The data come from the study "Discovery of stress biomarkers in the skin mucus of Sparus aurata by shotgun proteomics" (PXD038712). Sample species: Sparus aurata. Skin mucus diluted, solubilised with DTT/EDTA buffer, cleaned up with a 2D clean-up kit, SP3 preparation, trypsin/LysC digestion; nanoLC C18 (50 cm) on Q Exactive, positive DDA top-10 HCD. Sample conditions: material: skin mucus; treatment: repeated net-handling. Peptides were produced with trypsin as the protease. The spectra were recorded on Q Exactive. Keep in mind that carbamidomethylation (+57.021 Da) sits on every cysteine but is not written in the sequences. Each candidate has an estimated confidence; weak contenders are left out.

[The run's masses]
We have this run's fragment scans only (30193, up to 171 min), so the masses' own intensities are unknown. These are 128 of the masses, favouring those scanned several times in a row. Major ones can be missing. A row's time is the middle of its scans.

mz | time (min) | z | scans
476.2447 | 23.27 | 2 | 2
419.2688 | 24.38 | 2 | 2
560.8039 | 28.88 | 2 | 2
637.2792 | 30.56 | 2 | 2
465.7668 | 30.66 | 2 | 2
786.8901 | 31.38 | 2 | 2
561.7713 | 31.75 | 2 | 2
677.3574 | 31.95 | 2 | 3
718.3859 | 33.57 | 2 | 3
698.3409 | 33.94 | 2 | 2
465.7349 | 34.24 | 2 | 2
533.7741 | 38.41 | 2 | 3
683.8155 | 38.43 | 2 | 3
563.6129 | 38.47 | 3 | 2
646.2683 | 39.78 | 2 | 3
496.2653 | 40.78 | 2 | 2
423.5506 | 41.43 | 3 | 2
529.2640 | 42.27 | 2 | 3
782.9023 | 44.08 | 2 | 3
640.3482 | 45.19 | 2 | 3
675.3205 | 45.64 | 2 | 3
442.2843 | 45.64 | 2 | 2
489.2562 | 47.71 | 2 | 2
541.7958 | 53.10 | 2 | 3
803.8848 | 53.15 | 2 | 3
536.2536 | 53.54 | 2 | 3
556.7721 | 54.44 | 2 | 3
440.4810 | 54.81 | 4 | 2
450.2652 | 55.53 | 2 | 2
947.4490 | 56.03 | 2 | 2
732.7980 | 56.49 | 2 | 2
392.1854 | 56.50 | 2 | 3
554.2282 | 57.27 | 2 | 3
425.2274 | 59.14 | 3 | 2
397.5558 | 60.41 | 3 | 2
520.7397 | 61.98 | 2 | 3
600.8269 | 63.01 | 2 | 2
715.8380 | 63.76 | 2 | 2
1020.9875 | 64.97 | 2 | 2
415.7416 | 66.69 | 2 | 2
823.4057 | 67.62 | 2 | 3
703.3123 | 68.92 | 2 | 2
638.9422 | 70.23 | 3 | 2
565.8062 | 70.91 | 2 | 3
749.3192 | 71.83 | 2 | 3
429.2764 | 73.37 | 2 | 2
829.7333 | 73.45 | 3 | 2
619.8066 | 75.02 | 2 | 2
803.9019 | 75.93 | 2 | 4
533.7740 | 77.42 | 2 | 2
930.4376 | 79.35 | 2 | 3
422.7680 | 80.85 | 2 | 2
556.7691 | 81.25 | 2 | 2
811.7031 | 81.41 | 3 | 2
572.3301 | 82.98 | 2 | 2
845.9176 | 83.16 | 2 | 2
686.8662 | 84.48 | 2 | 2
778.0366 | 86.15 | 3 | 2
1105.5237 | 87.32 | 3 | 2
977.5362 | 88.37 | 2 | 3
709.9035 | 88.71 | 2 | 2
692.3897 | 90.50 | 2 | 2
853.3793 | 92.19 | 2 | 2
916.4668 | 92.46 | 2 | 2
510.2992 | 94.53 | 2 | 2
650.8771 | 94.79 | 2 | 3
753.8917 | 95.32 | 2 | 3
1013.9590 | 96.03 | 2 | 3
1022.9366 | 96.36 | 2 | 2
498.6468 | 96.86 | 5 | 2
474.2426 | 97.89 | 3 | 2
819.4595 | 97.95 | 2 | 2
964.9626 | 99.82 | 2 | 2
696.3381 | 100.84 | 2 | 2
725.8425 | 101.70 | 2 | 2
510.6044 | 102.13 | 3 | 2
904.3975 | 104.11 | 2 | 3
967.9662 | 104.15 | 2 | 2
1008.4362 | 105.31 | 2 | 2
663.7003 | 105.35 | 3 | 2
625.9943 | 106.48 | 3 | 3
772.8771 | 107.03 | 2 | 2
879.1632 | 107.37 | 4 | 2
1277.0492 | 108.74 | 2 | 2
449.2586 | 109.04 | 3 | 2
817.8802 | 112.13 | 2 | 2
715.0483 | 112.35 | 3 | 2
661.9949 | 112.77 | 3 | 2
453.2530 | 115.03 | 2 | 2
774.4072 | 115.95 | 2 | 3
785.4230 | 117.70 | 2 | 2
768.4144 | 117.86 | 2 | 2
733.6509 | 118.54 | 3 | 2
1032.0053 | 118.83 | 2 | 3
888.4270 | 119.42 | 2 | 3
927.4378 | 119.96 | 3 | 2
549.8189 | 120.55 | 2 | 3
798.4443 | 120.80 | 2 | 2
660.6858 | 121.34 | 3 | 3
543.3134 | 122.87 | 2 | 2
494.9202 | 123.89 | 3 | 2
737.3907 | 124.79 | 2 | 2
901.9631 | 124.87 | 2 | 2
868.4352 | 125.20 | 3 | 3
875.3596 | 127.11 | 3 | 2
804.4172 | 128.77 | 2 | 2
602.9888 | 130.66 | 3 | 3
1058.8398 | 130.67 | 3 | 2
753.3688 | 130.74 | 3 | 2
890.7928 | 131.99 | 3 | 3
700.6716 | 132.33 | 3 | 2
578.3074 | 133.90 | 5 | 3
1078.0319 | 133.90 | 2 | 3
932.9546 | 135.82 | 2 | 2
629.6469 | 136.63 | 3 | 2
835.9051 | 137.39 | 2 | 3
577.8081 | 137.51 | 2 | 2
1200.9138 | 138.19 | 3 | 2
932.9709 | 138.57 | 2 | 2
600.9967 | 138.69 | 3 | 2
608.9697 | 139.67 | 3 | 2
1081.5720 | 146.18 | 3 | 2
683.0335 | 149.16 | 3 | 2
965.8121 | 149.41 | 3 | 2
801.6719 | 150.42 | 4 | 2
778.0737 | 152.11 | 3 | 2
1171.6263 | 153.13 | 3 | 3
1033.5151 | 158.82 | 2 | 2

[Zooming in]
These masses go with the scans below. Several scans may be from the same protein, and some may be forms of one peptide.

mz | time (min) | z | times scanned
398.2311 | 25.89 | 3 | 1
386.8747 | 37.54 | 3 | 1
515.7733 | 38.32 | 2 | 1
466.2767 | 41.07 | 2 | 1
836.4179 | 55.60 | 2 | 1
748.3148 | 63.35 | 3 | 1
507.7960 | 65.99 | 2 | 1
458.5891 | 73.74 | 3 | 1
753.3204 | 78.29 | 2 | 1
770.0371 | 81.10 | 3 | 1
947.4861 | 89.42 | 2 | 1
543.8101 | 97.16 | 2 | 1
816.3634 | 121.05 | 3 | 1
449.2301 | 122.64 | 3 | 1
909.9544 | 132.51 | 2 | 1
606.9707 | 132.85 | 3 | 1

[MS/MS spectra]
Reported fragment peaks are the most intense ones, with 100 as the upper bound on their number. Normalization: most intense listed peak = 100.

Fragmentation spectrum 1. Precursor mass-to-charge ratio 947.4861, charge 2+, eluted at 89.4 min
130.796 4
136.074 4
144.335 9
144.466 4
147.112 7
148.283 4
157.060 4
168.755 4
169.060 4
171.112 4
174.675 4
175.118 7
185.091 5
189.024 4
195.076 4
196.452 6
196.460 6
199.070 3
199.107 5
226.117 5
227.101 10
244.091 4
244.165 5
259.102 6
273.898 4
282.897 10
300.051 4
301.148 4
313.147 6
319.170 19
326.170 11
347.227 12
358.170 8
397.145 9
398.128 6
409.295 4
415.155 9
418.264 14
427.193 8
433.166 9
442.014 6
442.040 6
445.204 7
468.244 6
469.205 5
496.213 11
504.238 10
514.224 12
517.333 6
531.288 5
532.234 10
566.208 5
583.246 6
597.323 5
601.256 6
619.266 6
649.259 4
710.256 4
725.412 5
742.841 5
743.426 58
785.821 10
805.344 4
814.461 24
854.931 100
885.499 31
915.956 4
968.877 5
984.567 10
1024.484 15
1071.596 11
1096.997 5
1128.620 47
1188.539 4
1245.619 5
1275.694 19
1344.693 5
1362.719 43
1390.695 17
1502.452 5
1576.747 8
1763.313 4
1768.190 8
Peaks accounted for: y_7 (743.426), y_12 (1128.620), y_14 (1362.719), y_9 (885.499), y_8 (814.461), y_13 (1275.694), y_4 (418.264), y_3 (347.227), b_7-H2O (514.224), int. PEV (326.170), y_11 (1071.596), y_10 (984.567), b_7 (532.234), int. PE (227.101), a_7 (504.238), b_6 (433.166), b_6-H2O (415.155), y_1 (147.112), y_5 (517.333), int. SGGG (259.102), b_8-H2O (601.256), b_8 (619.266), int. PEVATV (597.323), int. PE-CO (199.107), y_7-H2O (725.412), int. GGVS (301.148), b_10-H2O (805.344), b_2-H2O (157.060), b_3-H2O (244.091), int. VA (171.112)
Possible peptides:
1) SSSGGGVSFGSVAAPEVATVK (99%)
Source protein: Keratin, type II cytoskeletal 8-like (LOC115583920, A0A671XHD7) (or a close relative)

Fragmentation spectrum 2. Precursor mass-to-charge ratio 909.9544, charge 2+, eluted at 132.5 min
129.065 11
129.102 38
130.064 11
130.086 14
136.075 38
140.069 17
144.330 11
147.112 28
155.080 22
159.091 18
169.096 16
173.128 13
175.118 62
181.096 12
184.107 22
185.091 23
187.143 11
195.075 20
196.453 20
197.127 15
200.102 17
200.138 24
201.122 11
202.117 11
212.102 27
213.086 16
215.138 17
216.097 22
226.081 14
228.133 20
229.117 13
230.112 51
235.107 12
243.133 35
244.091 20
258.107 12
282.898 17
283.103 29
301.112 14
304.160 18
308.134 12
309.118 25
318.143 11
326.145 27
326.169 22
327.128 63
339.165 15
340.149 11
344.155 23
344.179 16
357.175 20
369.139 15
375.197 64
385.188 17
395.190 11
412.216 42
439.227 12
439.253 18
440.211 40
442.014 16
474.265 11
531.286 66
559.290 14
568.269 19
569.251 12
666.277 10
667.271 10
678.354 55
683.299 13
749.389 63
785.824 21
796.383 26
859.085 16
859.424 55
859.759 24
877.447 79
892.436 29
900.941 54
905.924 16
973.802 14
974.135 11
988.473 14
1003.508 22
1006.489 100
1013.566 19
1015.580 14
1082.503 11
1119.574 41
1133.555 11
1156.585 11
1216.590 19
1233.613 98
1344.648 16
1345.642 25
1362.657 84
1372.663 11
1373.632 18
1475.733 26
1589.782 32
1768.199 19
Peaks accounted for: y_9 (1006.489), y_11 (1233.613), y_12 (1362.657), y_8 (877.447), y_5 (531.286), y_3 (375.197), b_3-NH3 (327.128), y_7 (749.389), y_1 (175.118), y_6 (678.354), precursor-H2O^2 (900.941), b_2 (230.112), y_10 (1119.574), b_4-NH3 (440.211), int. LE (243.133), y_14 (1589.782), b_2-H2O (212.102), b_3-H2O (326.145), y_13 (1475.733), b_7-NH3 (796.383), b_12 (1345.642), int. NL-CO (200.138), b_3 (344.155), int. TN (216.097), int. NLE (357.175), int. NL (228.133), int. EN (244.091), y_11-NH3 (1216.590), b_5-H2O (568.269), y_2 (304.160), int. LE-CO (215.138), int. QA (200.102), b_2-NH3 (213.086), y_12-H2O (1344.648), int. NLE-H2O (339.165), int. EN-H2O (226.081), y_9-H2O (988.473), b_6-NH3 (683.299), int. EQ (258.107), y_8^2 (439.227), b_5-NH3 (569.251), a_2 (202.117), y_4 (474.265)
Possible peptides:
1) QTNLENLEQAFGVAER (99%)
Source protein: Plectin b (LOC115567390, A0A671WSJ2)

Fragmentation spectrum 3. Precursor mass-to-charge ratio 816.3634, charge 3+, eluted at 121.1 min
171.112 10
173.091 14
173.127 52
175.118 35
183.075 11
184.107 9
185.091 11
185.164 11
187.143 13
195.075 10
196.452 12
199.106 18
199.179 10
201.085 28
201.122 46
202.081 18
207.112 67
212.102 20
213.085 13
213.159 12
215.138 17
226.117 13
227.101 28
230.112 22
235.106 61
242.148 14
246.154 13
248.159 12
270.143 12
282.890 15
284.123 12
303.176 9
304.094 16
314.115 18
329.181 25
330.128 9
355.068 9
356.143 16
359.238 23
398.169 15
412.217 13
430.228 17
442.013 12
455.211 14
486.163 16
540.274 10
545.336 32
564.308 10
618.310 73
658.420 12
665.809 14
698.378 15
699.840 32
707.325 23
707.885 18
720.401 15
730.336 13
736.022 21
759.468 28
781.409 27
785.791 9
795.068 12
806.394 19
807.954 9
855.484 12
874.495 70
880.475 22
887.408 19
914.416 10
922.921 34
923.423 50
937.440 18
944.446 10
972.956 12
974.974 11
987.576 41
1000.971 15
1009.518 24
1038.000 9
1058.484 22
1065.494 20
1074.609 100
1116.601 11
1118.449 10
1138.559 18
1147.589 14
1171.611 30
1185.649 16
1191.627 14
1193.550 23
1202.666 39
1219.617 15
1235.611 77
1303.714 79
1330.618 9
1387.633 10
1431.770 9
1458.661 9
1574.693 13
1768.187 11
Peaks accounted for: y_16^2 iso1 (923.423), y_1 (175.118), y_16^2 (922.921), b_2 (201.085), y_9 (1193.550), y_5 (707.325), y_19^2 (1058.484), y_8 (1065.494), y_15^2 (887.408), y_6 (806.394), y_7 (937.440), b_3-H2O (314.115), b_5-H2O (486.163), y_18^2 (1000.971), a_2 (173.091), y_10^2 (665.809), b_2-H2O (183.075), y_11 (1387.633), y_12 (1458.661), y_2 (303.176), y_10 (1330.618)
Possible peptides:
1) EAMDGVASLDAGHQQMVSMWQR (90%)
Source protein: Plectin b (LOC115567390, A0A671WSJ2)
Further peaks fit a co-eluting peptide: SLQTQSLDTLSVLAR, charge 2, m/z 816.45; its peaks: b_2 (201.122), y_2 (246.154), b_3 (329.181), y_3 (359.238), b_4 (430.228), y_5 (545.336), y_6 (658.420), y_7 (759.468), y_8 (874.495), y_9 (987.576), y_10 (1074.609), y_11 (1202.666), y_12 (1303.714), y_13 (1431.770)

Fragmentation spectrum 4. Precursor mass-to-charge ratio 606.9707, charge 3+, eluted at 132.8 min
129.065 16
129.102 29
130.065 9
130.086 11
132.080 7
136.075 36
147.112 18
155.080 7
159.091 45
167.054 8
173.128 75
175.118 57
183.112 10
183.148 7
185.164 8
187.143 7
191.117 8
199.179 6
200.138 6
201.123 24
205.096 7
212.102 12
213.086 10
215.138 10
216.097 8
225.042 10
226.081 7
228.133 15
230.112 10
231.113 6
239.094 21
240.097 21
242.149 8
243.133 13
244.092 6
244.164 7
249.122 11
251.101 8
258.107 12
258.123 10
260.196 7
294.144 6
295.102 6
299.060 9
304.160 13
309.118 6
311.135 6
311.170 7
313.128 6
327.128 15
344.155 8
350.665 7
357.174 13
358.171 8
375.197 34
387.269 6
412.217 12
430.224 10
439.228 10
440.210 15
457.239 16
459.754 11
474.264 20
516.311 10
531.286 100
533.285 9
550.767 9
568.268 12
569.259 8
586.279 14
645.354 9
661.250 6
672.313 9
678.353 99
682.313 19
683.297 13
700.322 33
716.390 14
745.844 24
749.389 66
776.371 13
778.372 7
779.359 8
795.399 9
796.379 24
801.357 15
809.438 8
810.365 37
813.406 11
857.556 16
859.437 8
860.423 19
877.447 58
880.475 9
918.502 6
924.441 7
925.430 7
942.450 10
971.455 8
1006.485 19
The same neutral mass as scan 2, in a different charge state and at about the same time. Recurring here: that scan's y_3, y_4, y_5, y_6, y_7, y_8, y_8^2 and y_9.
Peaks accounted for: y_5 (531.286), y_6 (678.353), y_7 (749.389), y_8 (877.447), y_1 (175.118), y_3 (375.197), b_6 (700.322), b_7-NH3 (796.379), int. EQ-H2O (240.097), y_4 (474.264), y_8-NH3 (860.423), b_6-H2O (682.313), y_9 (1006.485), b_4 (457.239), b_3-NH3 (327.128), b_4-NH3 (440.210), int. NL (228.133), b_5 (586.279), b_6-NH3 (683.297), int. LE (243.133), int. NLE (357.174), y_2 (304.160), b_2-H2O (212.102), int. EQ (258.107), b_5-H2O (568.268), b_7 (813.406), y_8-H2O^2 (430.224), y_8^2 (439.228), b_8 (942.450), b_2-NH3 (213.086), b_2 (230.112), int. LE-CO (215.138), y_14^2 (795.399), y_3-NH3 (358.171), b_3 (344.155), y_8-H2O (859.437), b_5-NH3 (569.259), int. TN (216.097), b_8-H2O (924.441), int. FG (205.096), b_8-NH3 (925.430), int. EN-H2O (226.081), int. NL-CO (200.138), int. EN (244.092)
Possible peptides:
1) QTNLENLEQAFGVAER (99%)
Source protein: Plectin b (LOC115567390, A0A671WSJ2)

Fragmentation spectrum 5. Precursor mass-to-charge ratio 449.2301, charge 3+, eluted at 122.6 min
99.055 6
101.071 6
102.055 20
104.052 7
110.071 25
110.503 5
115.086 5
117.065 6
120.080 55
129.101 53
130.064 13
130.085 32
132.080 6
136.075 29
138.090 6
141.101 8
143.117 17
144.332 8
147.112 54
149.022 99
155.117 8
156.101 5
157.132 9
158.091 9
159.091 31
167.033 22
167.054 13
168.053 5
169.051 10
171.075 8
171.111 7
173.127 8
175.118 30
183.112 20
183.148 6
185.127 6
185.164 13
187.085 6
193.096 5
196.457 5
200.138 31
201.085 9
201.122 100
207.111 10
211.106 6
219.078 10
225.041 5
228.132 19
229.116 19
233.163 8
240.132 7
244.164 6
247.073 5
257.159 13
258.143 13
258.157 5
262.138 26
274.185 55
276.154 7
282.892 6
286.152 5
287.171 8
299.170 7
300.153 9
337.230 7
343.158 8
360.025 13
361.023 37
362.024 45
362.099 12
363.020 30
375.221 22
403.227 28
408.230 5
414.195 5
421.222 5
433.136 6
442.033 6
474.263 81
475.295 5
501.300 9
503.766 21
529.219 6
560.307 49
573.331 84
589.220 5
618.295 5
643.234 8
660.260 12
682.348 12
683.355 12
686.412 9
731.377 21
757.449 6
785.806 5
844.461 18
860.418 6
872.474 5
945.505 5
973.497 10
Peaks accounted for: y_5 (573.331), y_4 (474.263), y_2 (274.185), a_2 (200.138), y_1 (175.118), y_3 (403.227), imm. E (102.055), b_2 (228.132), y_2-NH3 (257.159), b_6 (660.260), int. DMD (362.099), y_1-NH3 (158.091), y_6 (686.412), int. DAI (300.153), b_6-NH3 (643.234), b_3 (343.158), y_5^2 (287.171), imm. M (104.052), int. DMDA (433.136), b_2-NH3 (211.106), y_7 (757.449), b_5 (589.220), y_8 (872.474)
Possible peptides:
1) NLDMDAIVAEVR (99%)
Source protein: Keratin, type II cytoskeletal 8-like (LOC115583920, A0A671XHD7) (or a close relative)

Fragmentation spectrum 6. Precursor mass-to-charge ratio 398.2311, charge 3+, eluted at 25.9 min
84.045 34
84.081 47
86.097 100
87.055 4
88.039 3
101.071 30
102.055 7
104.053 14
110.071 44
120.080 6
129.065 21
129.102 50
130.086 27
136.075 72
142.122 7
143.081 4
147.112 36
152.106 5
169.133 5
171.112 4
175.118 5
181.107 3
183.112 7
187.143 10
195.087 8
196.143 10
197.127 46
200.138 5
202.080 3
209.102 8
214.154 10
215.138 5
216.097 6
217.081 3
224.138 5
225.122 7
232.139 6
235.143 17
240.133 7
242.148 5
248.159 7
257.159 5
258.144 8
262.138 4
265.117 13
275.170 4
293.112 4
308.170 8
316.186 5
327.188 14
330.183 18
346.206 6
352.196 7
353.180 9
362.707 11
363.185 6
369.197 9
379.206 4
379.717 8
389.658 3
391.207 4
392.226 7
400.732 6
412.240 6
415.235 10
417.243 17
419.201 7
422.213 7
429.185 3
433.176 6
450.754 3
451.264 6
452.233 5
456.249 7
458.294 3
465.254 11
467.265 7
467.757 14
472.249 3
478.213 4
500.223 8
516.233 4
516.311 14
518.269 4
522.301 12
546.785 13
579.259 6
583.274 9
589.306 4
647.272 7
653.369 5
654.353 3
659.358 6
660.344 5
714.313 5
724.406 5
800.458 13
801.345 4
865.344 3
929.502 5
Peaks accounted for: imm. L/I (86.097), y_1-H2O (129.102), imm. K-NH3 (84.081), imm. H (110.071), y_1 (147.112), imm. Q-NH3 (84.045), a_1 (101.071), y_1-NH3 (130.086), b_6-H2O^2 (330.183), y_4 (417.243), y_9-NH3^2 (467.757), y_5 (516.311), y_6^2 (327.188), b_5-H2O (522.301), y_7^2 (362.707), b_8-H2O^2 (415.235), a_2 (214.154), b_3-NH3 (353.180), int. AH (209.102), int. VAH (308.170), b_7-H2O^2 (379.717), y_2-NH3 (258.144), b_2-NH3 (225.122), precursor-H2O^3 (392.226), b_3-H2O (352.196), b_4-H2O (451.264), y_8^2 (412.240), b_6-H2O (659.358), y_3 (346.206), y_6 (653.369), y_7 (724.406), b_6-NH3 (660.344), b_2 (242.148), b_2-H2O (224.138), y_2-H2O (257.159), y_2 (275.170), int. AA (143.081), int. AHVA (379.206), int. VA (171.112), b_9-H2O^2 (450.754), int. AH-CO (181.107)
Possible peptides:
1) QIQVAHVAAQK (99%)
Source protein: Plectin b (LOC115567390, A0A671WSJ2)

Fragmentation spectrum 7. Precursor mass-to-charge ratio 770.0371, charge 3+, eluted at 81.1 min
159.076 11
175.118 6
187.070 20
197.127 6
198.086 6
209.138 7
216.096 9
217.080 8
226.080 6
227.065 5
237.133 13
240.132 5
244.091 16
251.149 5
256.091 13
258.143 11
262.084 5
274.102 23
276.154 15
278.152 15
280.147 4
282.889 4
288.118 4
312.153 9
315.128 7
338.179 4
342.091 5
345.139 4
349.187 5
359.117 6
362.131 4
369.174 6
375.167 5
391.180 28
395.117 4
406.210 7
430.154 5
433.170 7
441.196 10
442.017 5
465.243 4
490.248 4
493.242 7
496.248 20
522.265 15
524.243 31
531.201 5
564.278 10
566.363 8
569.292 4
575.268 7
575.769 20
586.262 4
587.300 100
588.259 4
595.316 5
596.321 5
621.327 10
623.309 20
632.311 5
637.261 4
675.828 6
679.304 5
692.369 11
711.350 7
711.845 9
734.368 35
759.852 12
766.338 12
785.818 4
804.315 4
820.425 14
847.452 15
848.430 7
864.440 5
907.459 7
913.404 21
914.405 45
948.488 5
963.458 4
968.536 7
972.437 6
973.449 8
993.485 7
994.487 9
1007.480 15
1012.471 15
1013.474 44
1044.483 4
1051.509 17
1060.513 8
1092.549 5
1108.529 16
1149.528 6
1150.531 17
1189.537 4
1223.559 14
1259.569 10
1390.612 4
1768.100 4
Peaks accounted for: y_13 (1051.509), y_6 (522.265), y_10 (820.425), y_8 (692.369), y_7 (621.327), y_12 (994.487), b_2 (216.096), b_4-NH3 (433.170), y_11 (907.459), b_2-H2O (198.086), y_8-NH3^2 (338.179), y_5 (465.243), b_3-NH3 (362.131)
Possible peptides:
1) QSYAVRSSYGGVGSSGAAVGGGGFK via the M+2 peak (60%)
2) Q[Deamidated]SYAVRSSYGGVGSSGAAVGGGGFK via the M+1 peak (30%)
The 1 Da shift has two readings: isotope or deamidation.
Source protein: Keratin, type II cytoskeletal 8-like (LOC115583920, A0A671XHD7) (or a close relative)

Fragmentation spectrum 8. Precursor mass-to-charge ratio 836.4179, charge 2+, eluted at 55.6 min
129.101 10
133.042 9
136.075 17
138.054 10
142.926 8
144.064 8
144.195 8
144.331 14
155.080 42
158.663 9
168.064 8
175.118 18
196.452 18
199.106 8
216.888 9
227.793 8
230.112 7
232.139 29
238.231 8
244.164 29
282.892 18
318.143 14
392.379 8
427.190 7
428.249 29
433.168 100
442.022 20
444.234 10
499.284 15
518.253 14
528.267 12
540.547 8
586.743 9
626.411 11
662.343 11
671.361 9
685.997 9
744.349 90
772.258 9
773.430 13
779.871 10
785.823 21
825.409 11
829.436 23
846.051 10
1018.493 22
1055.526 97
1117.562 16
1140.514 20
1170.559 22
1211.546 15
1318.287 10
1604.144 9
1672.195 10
Peaks accounted for: -
Possible peptides: no reliable match

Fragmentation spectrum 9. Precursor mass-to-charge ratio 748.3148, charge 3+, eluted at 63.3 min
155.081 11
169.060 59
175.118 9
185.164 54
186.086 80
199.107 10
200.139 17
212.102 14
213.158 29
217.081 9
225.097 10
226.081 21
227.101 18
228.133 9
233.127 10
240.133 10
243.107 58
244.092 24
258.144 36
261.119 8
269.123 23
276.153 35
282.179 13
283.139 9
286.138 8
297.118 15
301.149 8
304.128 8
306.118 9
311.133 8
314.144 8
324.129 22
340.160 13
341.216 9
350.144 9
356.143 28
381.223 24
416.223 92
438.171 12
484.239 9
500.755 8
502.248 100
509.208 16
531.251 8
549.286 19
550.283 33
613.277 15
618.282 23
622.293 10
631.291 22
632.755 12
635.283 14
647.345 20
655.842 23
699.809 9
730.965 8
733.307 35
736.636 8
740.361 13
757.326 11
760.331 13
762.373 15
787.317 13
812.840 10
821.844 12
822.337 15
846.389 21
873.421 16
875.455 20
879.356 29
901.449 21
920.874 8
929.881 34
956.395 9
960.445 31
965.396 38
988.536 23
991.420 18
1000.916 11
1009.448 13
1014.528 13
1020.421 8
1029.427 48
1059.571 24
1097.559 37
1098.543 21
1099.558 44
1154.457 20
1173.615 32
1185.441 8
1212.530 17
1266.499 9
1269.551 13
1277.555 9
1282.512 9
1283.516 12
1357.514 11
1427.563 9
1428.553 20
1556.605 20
Peaks accounted for: y_4 (502.248), b_2 (186.086), b_2-NH3 (169.060), b_3 (243.107), y_18^2 (1029.427), y_16^2 (965.396), y_2-H2O (258.144), y_2 (276.153), y_15^2 (929.881), y_8 (960.445), y_14^2 (879.356), int. EEP (356.143), y_5 (631.291), b_3-NH3 (226.081), int. EP (227.101), y_10 (1212.530), y_7 (873.421), b_4-NH3 (297.118), y_5-H2O (613.277), y_6 (760.331), y_13^2 (821.844), y_17^2 (1000.916), y_12^2 (757.326), b_3-H2O (225.097), y_13-H2O^2 (812.840), int. EP-CO (199.107), int. TD (217.081), y_16-H2O^2 (956.395), y_4-H2O (484.239), y_11^2 (699.809), b_4 (314.144), y_18-H2O^2 (1020.421), int. GAAT (301.149), y_15-H2O^2 (920.874)
Possible peptides:
1) GQGAATDEDWDHSLEEPEEK (99%)
Source protein: Plectin b (LOC115567390, A0A671WSJ2)

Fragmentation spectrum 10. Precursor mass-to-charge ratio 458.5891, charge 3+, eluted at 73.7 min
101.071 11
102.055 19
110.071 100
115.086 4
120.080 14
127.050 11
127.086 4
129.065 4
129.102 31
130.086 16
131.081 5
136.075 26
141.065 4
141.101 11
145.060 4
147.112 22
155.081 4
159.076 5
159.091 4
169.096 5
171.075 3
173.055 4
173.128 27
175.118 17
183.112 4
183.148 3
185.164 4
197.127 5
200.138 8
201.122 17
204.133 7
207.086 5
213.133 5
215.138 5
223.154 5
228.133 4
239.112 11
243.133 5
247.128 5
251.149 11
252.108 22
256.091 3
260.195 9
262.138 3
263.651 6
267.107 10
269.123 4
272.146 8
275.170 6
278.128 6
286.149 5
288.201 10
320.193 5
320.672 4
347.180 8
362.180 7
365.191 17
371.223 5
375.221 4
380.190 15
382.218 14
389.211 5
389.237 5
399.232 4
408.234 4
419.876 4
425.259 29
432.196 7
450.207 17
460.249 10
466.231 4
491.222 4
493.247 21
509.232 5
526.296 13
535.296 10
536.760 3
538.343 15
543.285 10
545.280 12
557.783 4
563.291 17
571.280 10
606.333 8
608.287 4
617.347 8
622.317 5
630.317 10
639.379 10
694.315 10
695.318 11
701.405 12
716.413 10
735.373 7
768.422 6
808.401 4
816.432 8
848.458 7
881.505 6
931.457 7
Peaks accounted for: imm. H (110.071), y_1-H2O (129.102), b_2 (252.108), y_1 (147.112), b_4 (493.247), imm. E (102.055), b_3 (365.191), y_1-NH3 (130.086), int. ELH (380.190), y_4 (526.296), imm. Q (101.071), y_5 (639.379), y_2 (260.195), b_3-H2O (347.180), b_5 (606.333), int. ELH-H2O (362.180), b_7 (848.458), b_6 (735.373), y_4^2 (263.651), y_6 (768.422), y_7 (881.505), y_3 (389.237), b_4^2 (247.128), y_5^2 (320.193), int. ELHE (509.232), y_3-H2O (371.223), b_9^2 (557.783)
Possible peptides:
1) HNIQLELHELK (99%)
Source protein: Plectin b (LOC115567390, A0A671WSJ2)
Further peaks fit a co-eluting peptide: HTGPGILSM[Oxidation]ANAGK, charge 3, m/z 457.23; its peaks: y_2 (204.133), b_2 (239.112), y_3 (275.170), y_4 (389.211), b_5 (450.207), y_5 (460.249), b_6 (563.291), y_7 (694.315)

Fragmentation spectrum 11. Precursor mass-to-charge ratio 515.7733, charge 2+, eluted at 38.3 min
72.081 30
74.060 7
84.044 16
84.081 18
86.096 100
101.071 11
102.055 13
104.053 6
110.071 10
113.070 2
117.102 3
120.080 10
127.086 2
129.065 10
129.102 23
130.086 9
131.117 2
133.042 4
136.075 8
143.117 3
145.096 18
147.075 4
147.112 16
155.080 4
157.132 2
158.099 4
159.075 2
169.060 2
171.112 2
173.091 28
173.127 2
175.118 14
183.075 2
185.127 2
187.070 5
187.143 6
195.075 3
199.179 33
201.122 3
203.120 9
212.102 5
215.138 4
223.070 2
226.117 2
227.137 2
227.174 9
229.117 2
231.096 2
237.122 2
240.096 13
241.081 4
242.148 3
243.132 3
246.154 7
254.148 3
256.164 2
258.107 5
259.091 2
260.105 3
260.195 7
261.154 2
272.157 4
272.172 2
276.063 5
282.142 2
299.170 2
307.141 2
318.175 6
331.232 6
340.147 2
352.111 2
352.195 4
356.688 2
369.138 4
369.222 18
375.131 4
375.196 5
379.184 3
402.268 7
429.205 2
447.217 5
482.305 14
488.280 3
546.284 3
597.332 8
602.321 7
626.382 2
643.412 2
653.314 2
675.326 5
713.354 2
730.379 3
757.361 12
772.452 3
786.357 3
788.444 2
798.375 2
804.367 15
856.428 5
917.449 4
Peaks accounted for: imm. L/I (86.096), a_2 (199.179), imm. V (72.081), y_1-H2O (129.102), imm. K-NH3 (84.081), y_1 (147.112), imm. E-H2O (84.044), y_7 (804.367), imm. E (102.055), b_2 (227.174), y_1-NH3 (130.086), y_3 (318.175), y_4 (447.217), y_6 (675.326), y_8 (917.449), y_5 (546.284), y_7-H2O (786.357), y_2 (261.154), y_4-H2O (429.205)
Possible peptides:
1) LLEEVEGNK (99%)
Source protein: Plectin b (LOC115567390, A0A671WSJ2)

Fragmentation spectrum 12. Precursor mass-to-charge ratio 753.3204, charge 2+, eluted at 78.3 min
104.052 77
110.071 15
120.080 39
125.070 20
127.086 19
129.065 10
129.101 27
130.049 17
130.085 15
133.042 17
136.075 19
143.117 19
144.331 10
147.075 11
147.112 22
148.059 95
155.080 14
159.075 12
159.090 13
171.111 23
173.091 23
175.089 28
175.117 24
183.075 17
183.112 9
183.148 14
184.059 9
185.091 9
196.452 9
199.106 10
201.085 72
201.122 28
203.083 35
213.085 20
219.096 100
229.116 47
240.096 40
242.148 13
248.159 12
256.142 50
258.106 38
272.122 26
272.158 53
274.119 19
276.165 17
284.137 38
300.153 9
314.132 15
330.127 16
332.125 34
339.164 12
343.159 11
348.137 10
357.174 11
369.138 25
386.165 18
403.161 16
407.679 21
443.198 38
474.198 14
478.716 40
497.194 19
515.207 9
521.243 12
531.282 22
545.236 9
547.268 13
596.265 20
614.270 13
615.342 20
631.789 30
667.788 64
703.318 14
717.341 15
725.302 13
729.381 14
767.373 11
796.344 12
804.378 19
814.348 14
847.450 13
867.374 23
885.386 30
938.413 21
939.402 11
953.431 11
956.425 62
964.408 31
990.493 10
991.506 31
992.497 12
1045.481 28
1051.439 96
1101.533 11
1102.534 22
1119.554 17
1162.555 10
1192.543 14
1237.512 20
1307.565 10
Peaks accounted for: y_2 (219.096), y_1 (148.059), imm. M (104.052), y_2-H2O (201.085), b_9 (956.425), b_2-H2O (240.096), b_2 (258.106), int. MAE (332.125), b_8 (885.386), int. EAA (272.122), b_3-H2O (369.138), b_8-H2O (867.374), b_9-H2O (938.413), b_5-H2O (596.265), b_4-H2O (497.194), int. AAM (274.119), int. QEQ (386.165), y_1-H2O (130.049), y_3-H2O (330.127), int. AMAE (403.161), b_7 (814.348), b_5 (614.270), b_6-H2O (725.302), b_7-H2O (796.344), int. EQV-H2O (339.164), int. EAAA (343.159), int. EQV (357.174), b_9-NH3 (939.402), y_3 (348.137), int. VEA (300.153), b_4 (515.207)
Possible peptides:
1) EQEQVEAAAMAEAE (99%)
Source protein: Keratin, type II cytoskeletal 8-like (LOC115583920, A0A671XHD7) (or a close relative)

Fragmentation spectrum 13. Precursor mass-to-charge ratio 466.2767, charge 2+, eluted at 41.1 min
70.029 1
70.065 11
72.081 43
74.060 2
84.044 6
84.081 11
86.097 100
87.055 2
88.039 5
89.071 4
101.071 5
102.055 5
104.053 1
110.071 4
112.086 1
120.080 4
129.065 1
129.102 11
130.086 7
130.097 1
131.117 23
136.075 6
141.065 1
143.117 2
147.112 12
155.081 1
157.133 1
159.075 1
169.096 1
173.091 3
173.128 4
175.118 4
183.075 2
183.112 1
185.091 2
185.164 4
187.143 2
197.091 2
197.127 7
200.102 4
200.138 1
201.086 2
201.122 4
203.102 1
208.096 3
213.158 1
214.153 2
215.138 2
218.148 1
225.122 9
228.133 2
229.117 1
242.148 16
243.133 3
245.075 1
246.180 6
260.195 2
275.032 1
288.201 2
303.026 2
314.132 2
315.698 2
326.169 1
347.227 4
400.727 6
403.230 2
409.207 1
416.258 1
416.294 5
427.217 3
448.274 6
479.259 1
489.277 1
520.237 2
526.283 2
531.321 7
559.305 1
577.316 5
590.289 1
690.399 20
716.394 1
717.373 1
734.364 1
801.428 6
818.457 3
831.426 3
Peaks accounted for: imm. L/I (86.097), imm. V (72.081), y_6 (690.399), b_2 (242.148), y_1 (147.112), imm. K-NH3 (84.081), y_1-H2O (129.102), b_2-NH3 (225.122), y_1-NH3 (130.086), y_7-H2O^2 (400.727), y_2 (246.180), y_7-NH3 (801.428), imm. E-H2O (84.044), y_4 (448.274), y_5 (577.316), imm. Q (101.071), imm. E (102.055), int. TV (201.122), y_3 (347.227), int. TV-CO (173.128), int. LE (243.133), y_7 (818.457), imm. T (74.060), int. TT-H2O (185.091), int. LE-CO (215.138), a_2 (214.153), int. TV-H2O (183.112), int. TT (203.102), y_5-H2O (559.305)
Possible peptides:
1) LQLETTVK (99%)
Source protein: Plectin b (LOC115567390, A0A671WSJ2)

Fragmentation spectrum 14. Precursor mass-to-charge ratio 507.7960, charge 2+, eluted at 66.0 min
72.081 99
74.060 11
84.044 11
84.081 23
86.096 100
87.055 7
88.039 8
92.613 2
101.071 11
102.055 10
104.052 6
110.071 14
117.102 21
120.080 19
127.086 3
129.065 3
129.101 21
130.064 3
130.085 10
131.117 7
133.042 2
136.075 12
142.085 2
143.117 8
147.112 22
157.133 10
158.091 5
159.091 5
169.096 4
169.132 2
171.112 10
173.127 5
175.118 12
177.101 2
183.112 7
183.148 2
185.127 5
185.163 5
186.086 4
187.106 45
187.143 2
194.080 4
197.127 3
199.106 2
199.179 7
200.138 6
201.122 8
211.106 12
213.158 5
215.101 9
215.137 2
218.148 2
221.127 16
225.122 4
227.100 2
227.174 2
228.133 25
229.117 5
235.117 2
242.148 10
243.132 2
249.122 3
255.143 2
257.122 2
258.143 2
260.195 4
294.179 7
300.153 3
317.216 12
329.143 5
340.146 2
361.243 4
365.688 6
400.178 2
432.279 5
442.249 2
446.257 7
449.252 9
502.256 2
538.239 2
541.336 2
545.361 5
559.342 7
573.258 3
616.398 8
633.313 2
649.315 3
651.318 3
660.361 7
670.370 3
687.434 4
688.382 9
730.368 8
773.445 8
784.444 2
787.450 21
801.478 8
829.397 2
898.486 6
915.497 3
Peaks accounted for: imm. L/I (86.096), imm. V (72.081), b_2 (228.133), imm. K-NH3 (84.081), y_1 (147.112), y_1-H2O (129.101), y_7 (787.450), b_2-NH3 (211.106), y_3 (317.216), imm. Q (101.071), imm. E-H2O (84.044), int. GL (171.112), y_1-NH3 (130.085), imm. E (102.055), y_8-H2O^2 (449.252), y_6 (688.382), int. GL-CO (143.117), int. VE-CO (201.122), y_4 (446.257), y_5 (559.342), y_8-NH3 (898.486), a_2 (200.138), int. VE (229.117), y_2 (260.195), int. EL-H2O (225.122), y_6-H2O (670.370), int. LEG (300.153), int. EL-CO (215.137), int. EL (243.132), y_5-H2O (541.336)
Possible peptides:
1) VQVELEGLK (99%)
Source protein: Plectin b (LOC115567390, A0A671WSJ2)

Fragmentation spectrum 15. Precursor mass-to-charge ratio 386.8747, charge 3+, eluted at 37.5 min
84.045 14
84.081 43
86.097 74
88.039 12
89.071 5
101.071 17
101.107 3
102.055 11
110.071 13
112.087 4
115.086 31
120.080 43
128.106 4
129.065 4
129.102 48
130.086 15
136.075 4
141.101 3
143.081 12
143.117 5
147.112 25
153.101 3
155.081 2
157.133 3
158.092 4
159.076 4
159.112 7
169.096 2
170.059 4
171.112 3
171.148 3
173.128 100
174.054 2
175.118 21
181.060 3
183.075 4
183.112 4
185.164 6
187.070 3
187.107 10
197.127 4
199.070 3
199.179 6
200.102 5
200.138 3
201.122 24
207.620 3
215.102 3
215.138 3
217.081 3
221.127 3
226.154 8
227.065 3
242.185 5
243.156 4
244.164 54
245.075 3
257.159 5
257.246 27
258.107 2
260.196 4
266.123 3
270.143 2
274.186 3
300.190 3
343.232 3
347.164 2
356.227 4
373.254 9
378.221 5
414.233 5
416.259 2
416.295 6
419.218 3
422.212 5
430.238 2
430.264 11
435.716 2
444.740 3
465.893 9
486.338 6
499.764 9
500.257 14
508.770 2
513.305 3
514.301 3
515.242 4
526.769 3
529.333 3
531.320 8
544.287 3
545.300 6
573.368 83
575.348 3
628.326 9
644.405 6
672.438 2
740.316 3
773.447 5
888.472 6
Peaks accounted for: imm. L/I (86.097), y_1-H2O (129.102), imm. K-NH3 (84.081), a_2 (115.086), y_1 (147.112), imm. Q (101.071), y_1-NH3 (130.086), y_8-NH3^2 (500.257), imm. E-H2O (84.045), b_2 (143.081), imm. D (88.039), imm. E (102.055), y_8-H2O^2 (499.764), y_4 (531.320), y_5 (644.405), y_3 (416.295), y_7 (888.472), y_2-H2O (242.185), y_4-H2O^2 (257.159), y_6 (773.447), y_6-H2O^2 (378.221), imm. R-NH3 (112.087), y_2 (260.196), y_7^2 (444.740), y_3-NH3^2 (200.138), imm. K (101.107), y_9^2 (544.287), y_8^2 (508.770)
Possible peptides:
1) AAQDELDRLK (99%)
Source protein: Plectin b (LOC115567390, A0A671WSJ2)
Further peaks fit a co-eluting peptide: TVSIVVR, charge 2, m/z 387.25; its peaks: y_1 (175.118), b_2 (201.122), y_2 (274.186), y_3 (373.254), y_4 (486.338), y_5 (573.368), y_6 (672.438)

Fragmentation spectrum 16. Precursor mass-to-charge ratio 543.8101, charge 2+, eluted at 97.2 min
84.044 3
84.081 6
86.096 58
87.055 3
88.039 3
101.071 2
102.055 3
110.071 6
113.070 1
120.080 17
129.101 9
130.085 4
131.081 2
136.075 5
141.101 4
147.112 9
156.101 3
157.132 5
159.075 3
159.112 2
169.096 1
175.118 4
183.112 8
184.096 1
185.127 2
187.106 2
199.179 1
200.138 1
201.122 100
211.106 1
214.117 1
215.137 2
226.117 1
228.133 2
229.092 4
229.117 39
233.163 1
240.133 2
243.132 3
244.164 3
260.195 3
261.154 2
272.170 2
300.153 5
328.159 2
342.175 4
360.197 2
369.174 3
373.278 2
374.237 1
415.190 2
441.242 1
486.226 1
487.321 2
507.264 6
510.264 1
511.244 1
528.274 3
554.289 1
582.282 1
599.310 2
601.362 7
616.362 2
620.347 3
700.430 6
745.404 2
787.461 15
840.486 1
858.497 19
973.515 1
Peaks accounted for: a_2 (201.122), imm. L/I (86.096), b_2 (229.117), y_8 (858.497), y_7 (787.461), y_1 (147.112), y_1-H2O (129.101), y_5 (601.362), y_6 (700.430), imm. K-NH3 (84.081), b_3 (300.153), int. LA-CO (157.132), y_1-NH3 (130.085), int. NNL (342.175), int. NN (229.092), y_2 (260.195), imm. N (87.055), int. AS (159.075), a_1 (88.039), b_4-H2O (369.174), int. SV-CO (159.112), y_4 (487.321), int. LA (185.127), y_3 (373.278), int. AS-CO (131.081), int. SVNN (415.190), int. VNN (328.159), int. SV (187.106), int. NL (228.133), y_8-H2O (840.486), int. VNNL (441.242), int. VN (214.117), b_6-H2O (582.282), int. NL-CO (200.138), int. SV-H2O (169.096), b_2-H2O (211.106)
Possible peptides:
1) DLASVNNLLK (90%)
Source protein: Spectrin alpha chain, non-erythrocytic 1 (SPTAN1, A0A671Y1M2)

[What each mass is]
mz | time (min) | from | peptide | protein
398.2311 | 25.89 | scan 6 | QIQVAHVAAQK | Plectin b (A0A671WSJ2)
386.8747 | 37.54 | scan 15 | AAQDELDRLK | Plectin b (A0A671WSJ2)
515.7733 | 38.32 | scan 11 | LLEEVEGNK | Plectin b (A0A671WSJ2)
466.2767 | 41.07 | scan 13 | LQLETTVK | Plectin b (A0A671WSJ2)
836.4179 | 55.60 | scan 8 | unlabelled | -
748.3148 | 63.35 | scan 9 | GQGAATDEDWDHSLEEPEEK | Plectin b (A0A671WSJ2)
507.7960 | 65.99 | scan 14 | VQVELEGLK | Plectin b (A0A671WSJ2)
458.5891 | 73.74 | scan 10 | HNIQLELHELK | Plectin b (A0A671WSJ2)
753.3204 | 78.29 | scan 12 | EQEQVEAAAMAEAE | Keratin, type II cytoskeletal 8-like (A0A671XHD7) (or a close relative)
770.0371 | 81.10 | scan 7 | QSYAVRSSYGGVGSSGAAVGGGGFK via the M+2 peak (uncertain) | Keratin, type II cytoskeletal 8-like (A0A671XHD7) (or a close relative)
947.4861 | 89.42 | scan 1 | SSSGGGVSFGSVAAPEVATVK | Keratin, type II cytoskeletal 8-like (A0A671XHD7) (or a close relative)
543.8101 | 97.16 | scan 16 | DLASVNNLLK | SPTAN1
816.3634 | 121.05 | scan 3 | EAMDGVASLDAGHQQMVSMWQR | Plectin b (A0A671WSJ2)
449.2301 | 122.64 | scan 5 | NLDMDAIVAEVR | Keratin, type II cytoskeletal 8-like (A0A671XHD7) (or a close relative)
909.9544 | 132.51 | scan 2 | QTNLENLEQAFGVAER | Plectin b (A0A671WSJ2)
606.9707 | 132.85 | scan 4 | QTNLENLEQAFGVAER | Plectin b (A0A671WSJ2)

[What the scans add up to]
- Scans 1, 5, 7 and 12: 4 peptides of Keratin, type II cytoskeletal 8-like (LOC115583920, A0A671XHD7). These scans cover residues 68-92, 322-333, 512-532 and 599-612 of its 613 residues.
- Scans 2, 3, 4, 6, 9, 10, 11, 13, 14 and 15: 9 peptides of Plectin b (LOC115567390, A0A671WSJ2). These scans cover residues 64-83, 266-281, 899-920, 1083-1091, 1308-1316, 1470-1480, 1513-1520, 1616-1626 and 2060-2069 of its 4581 residues.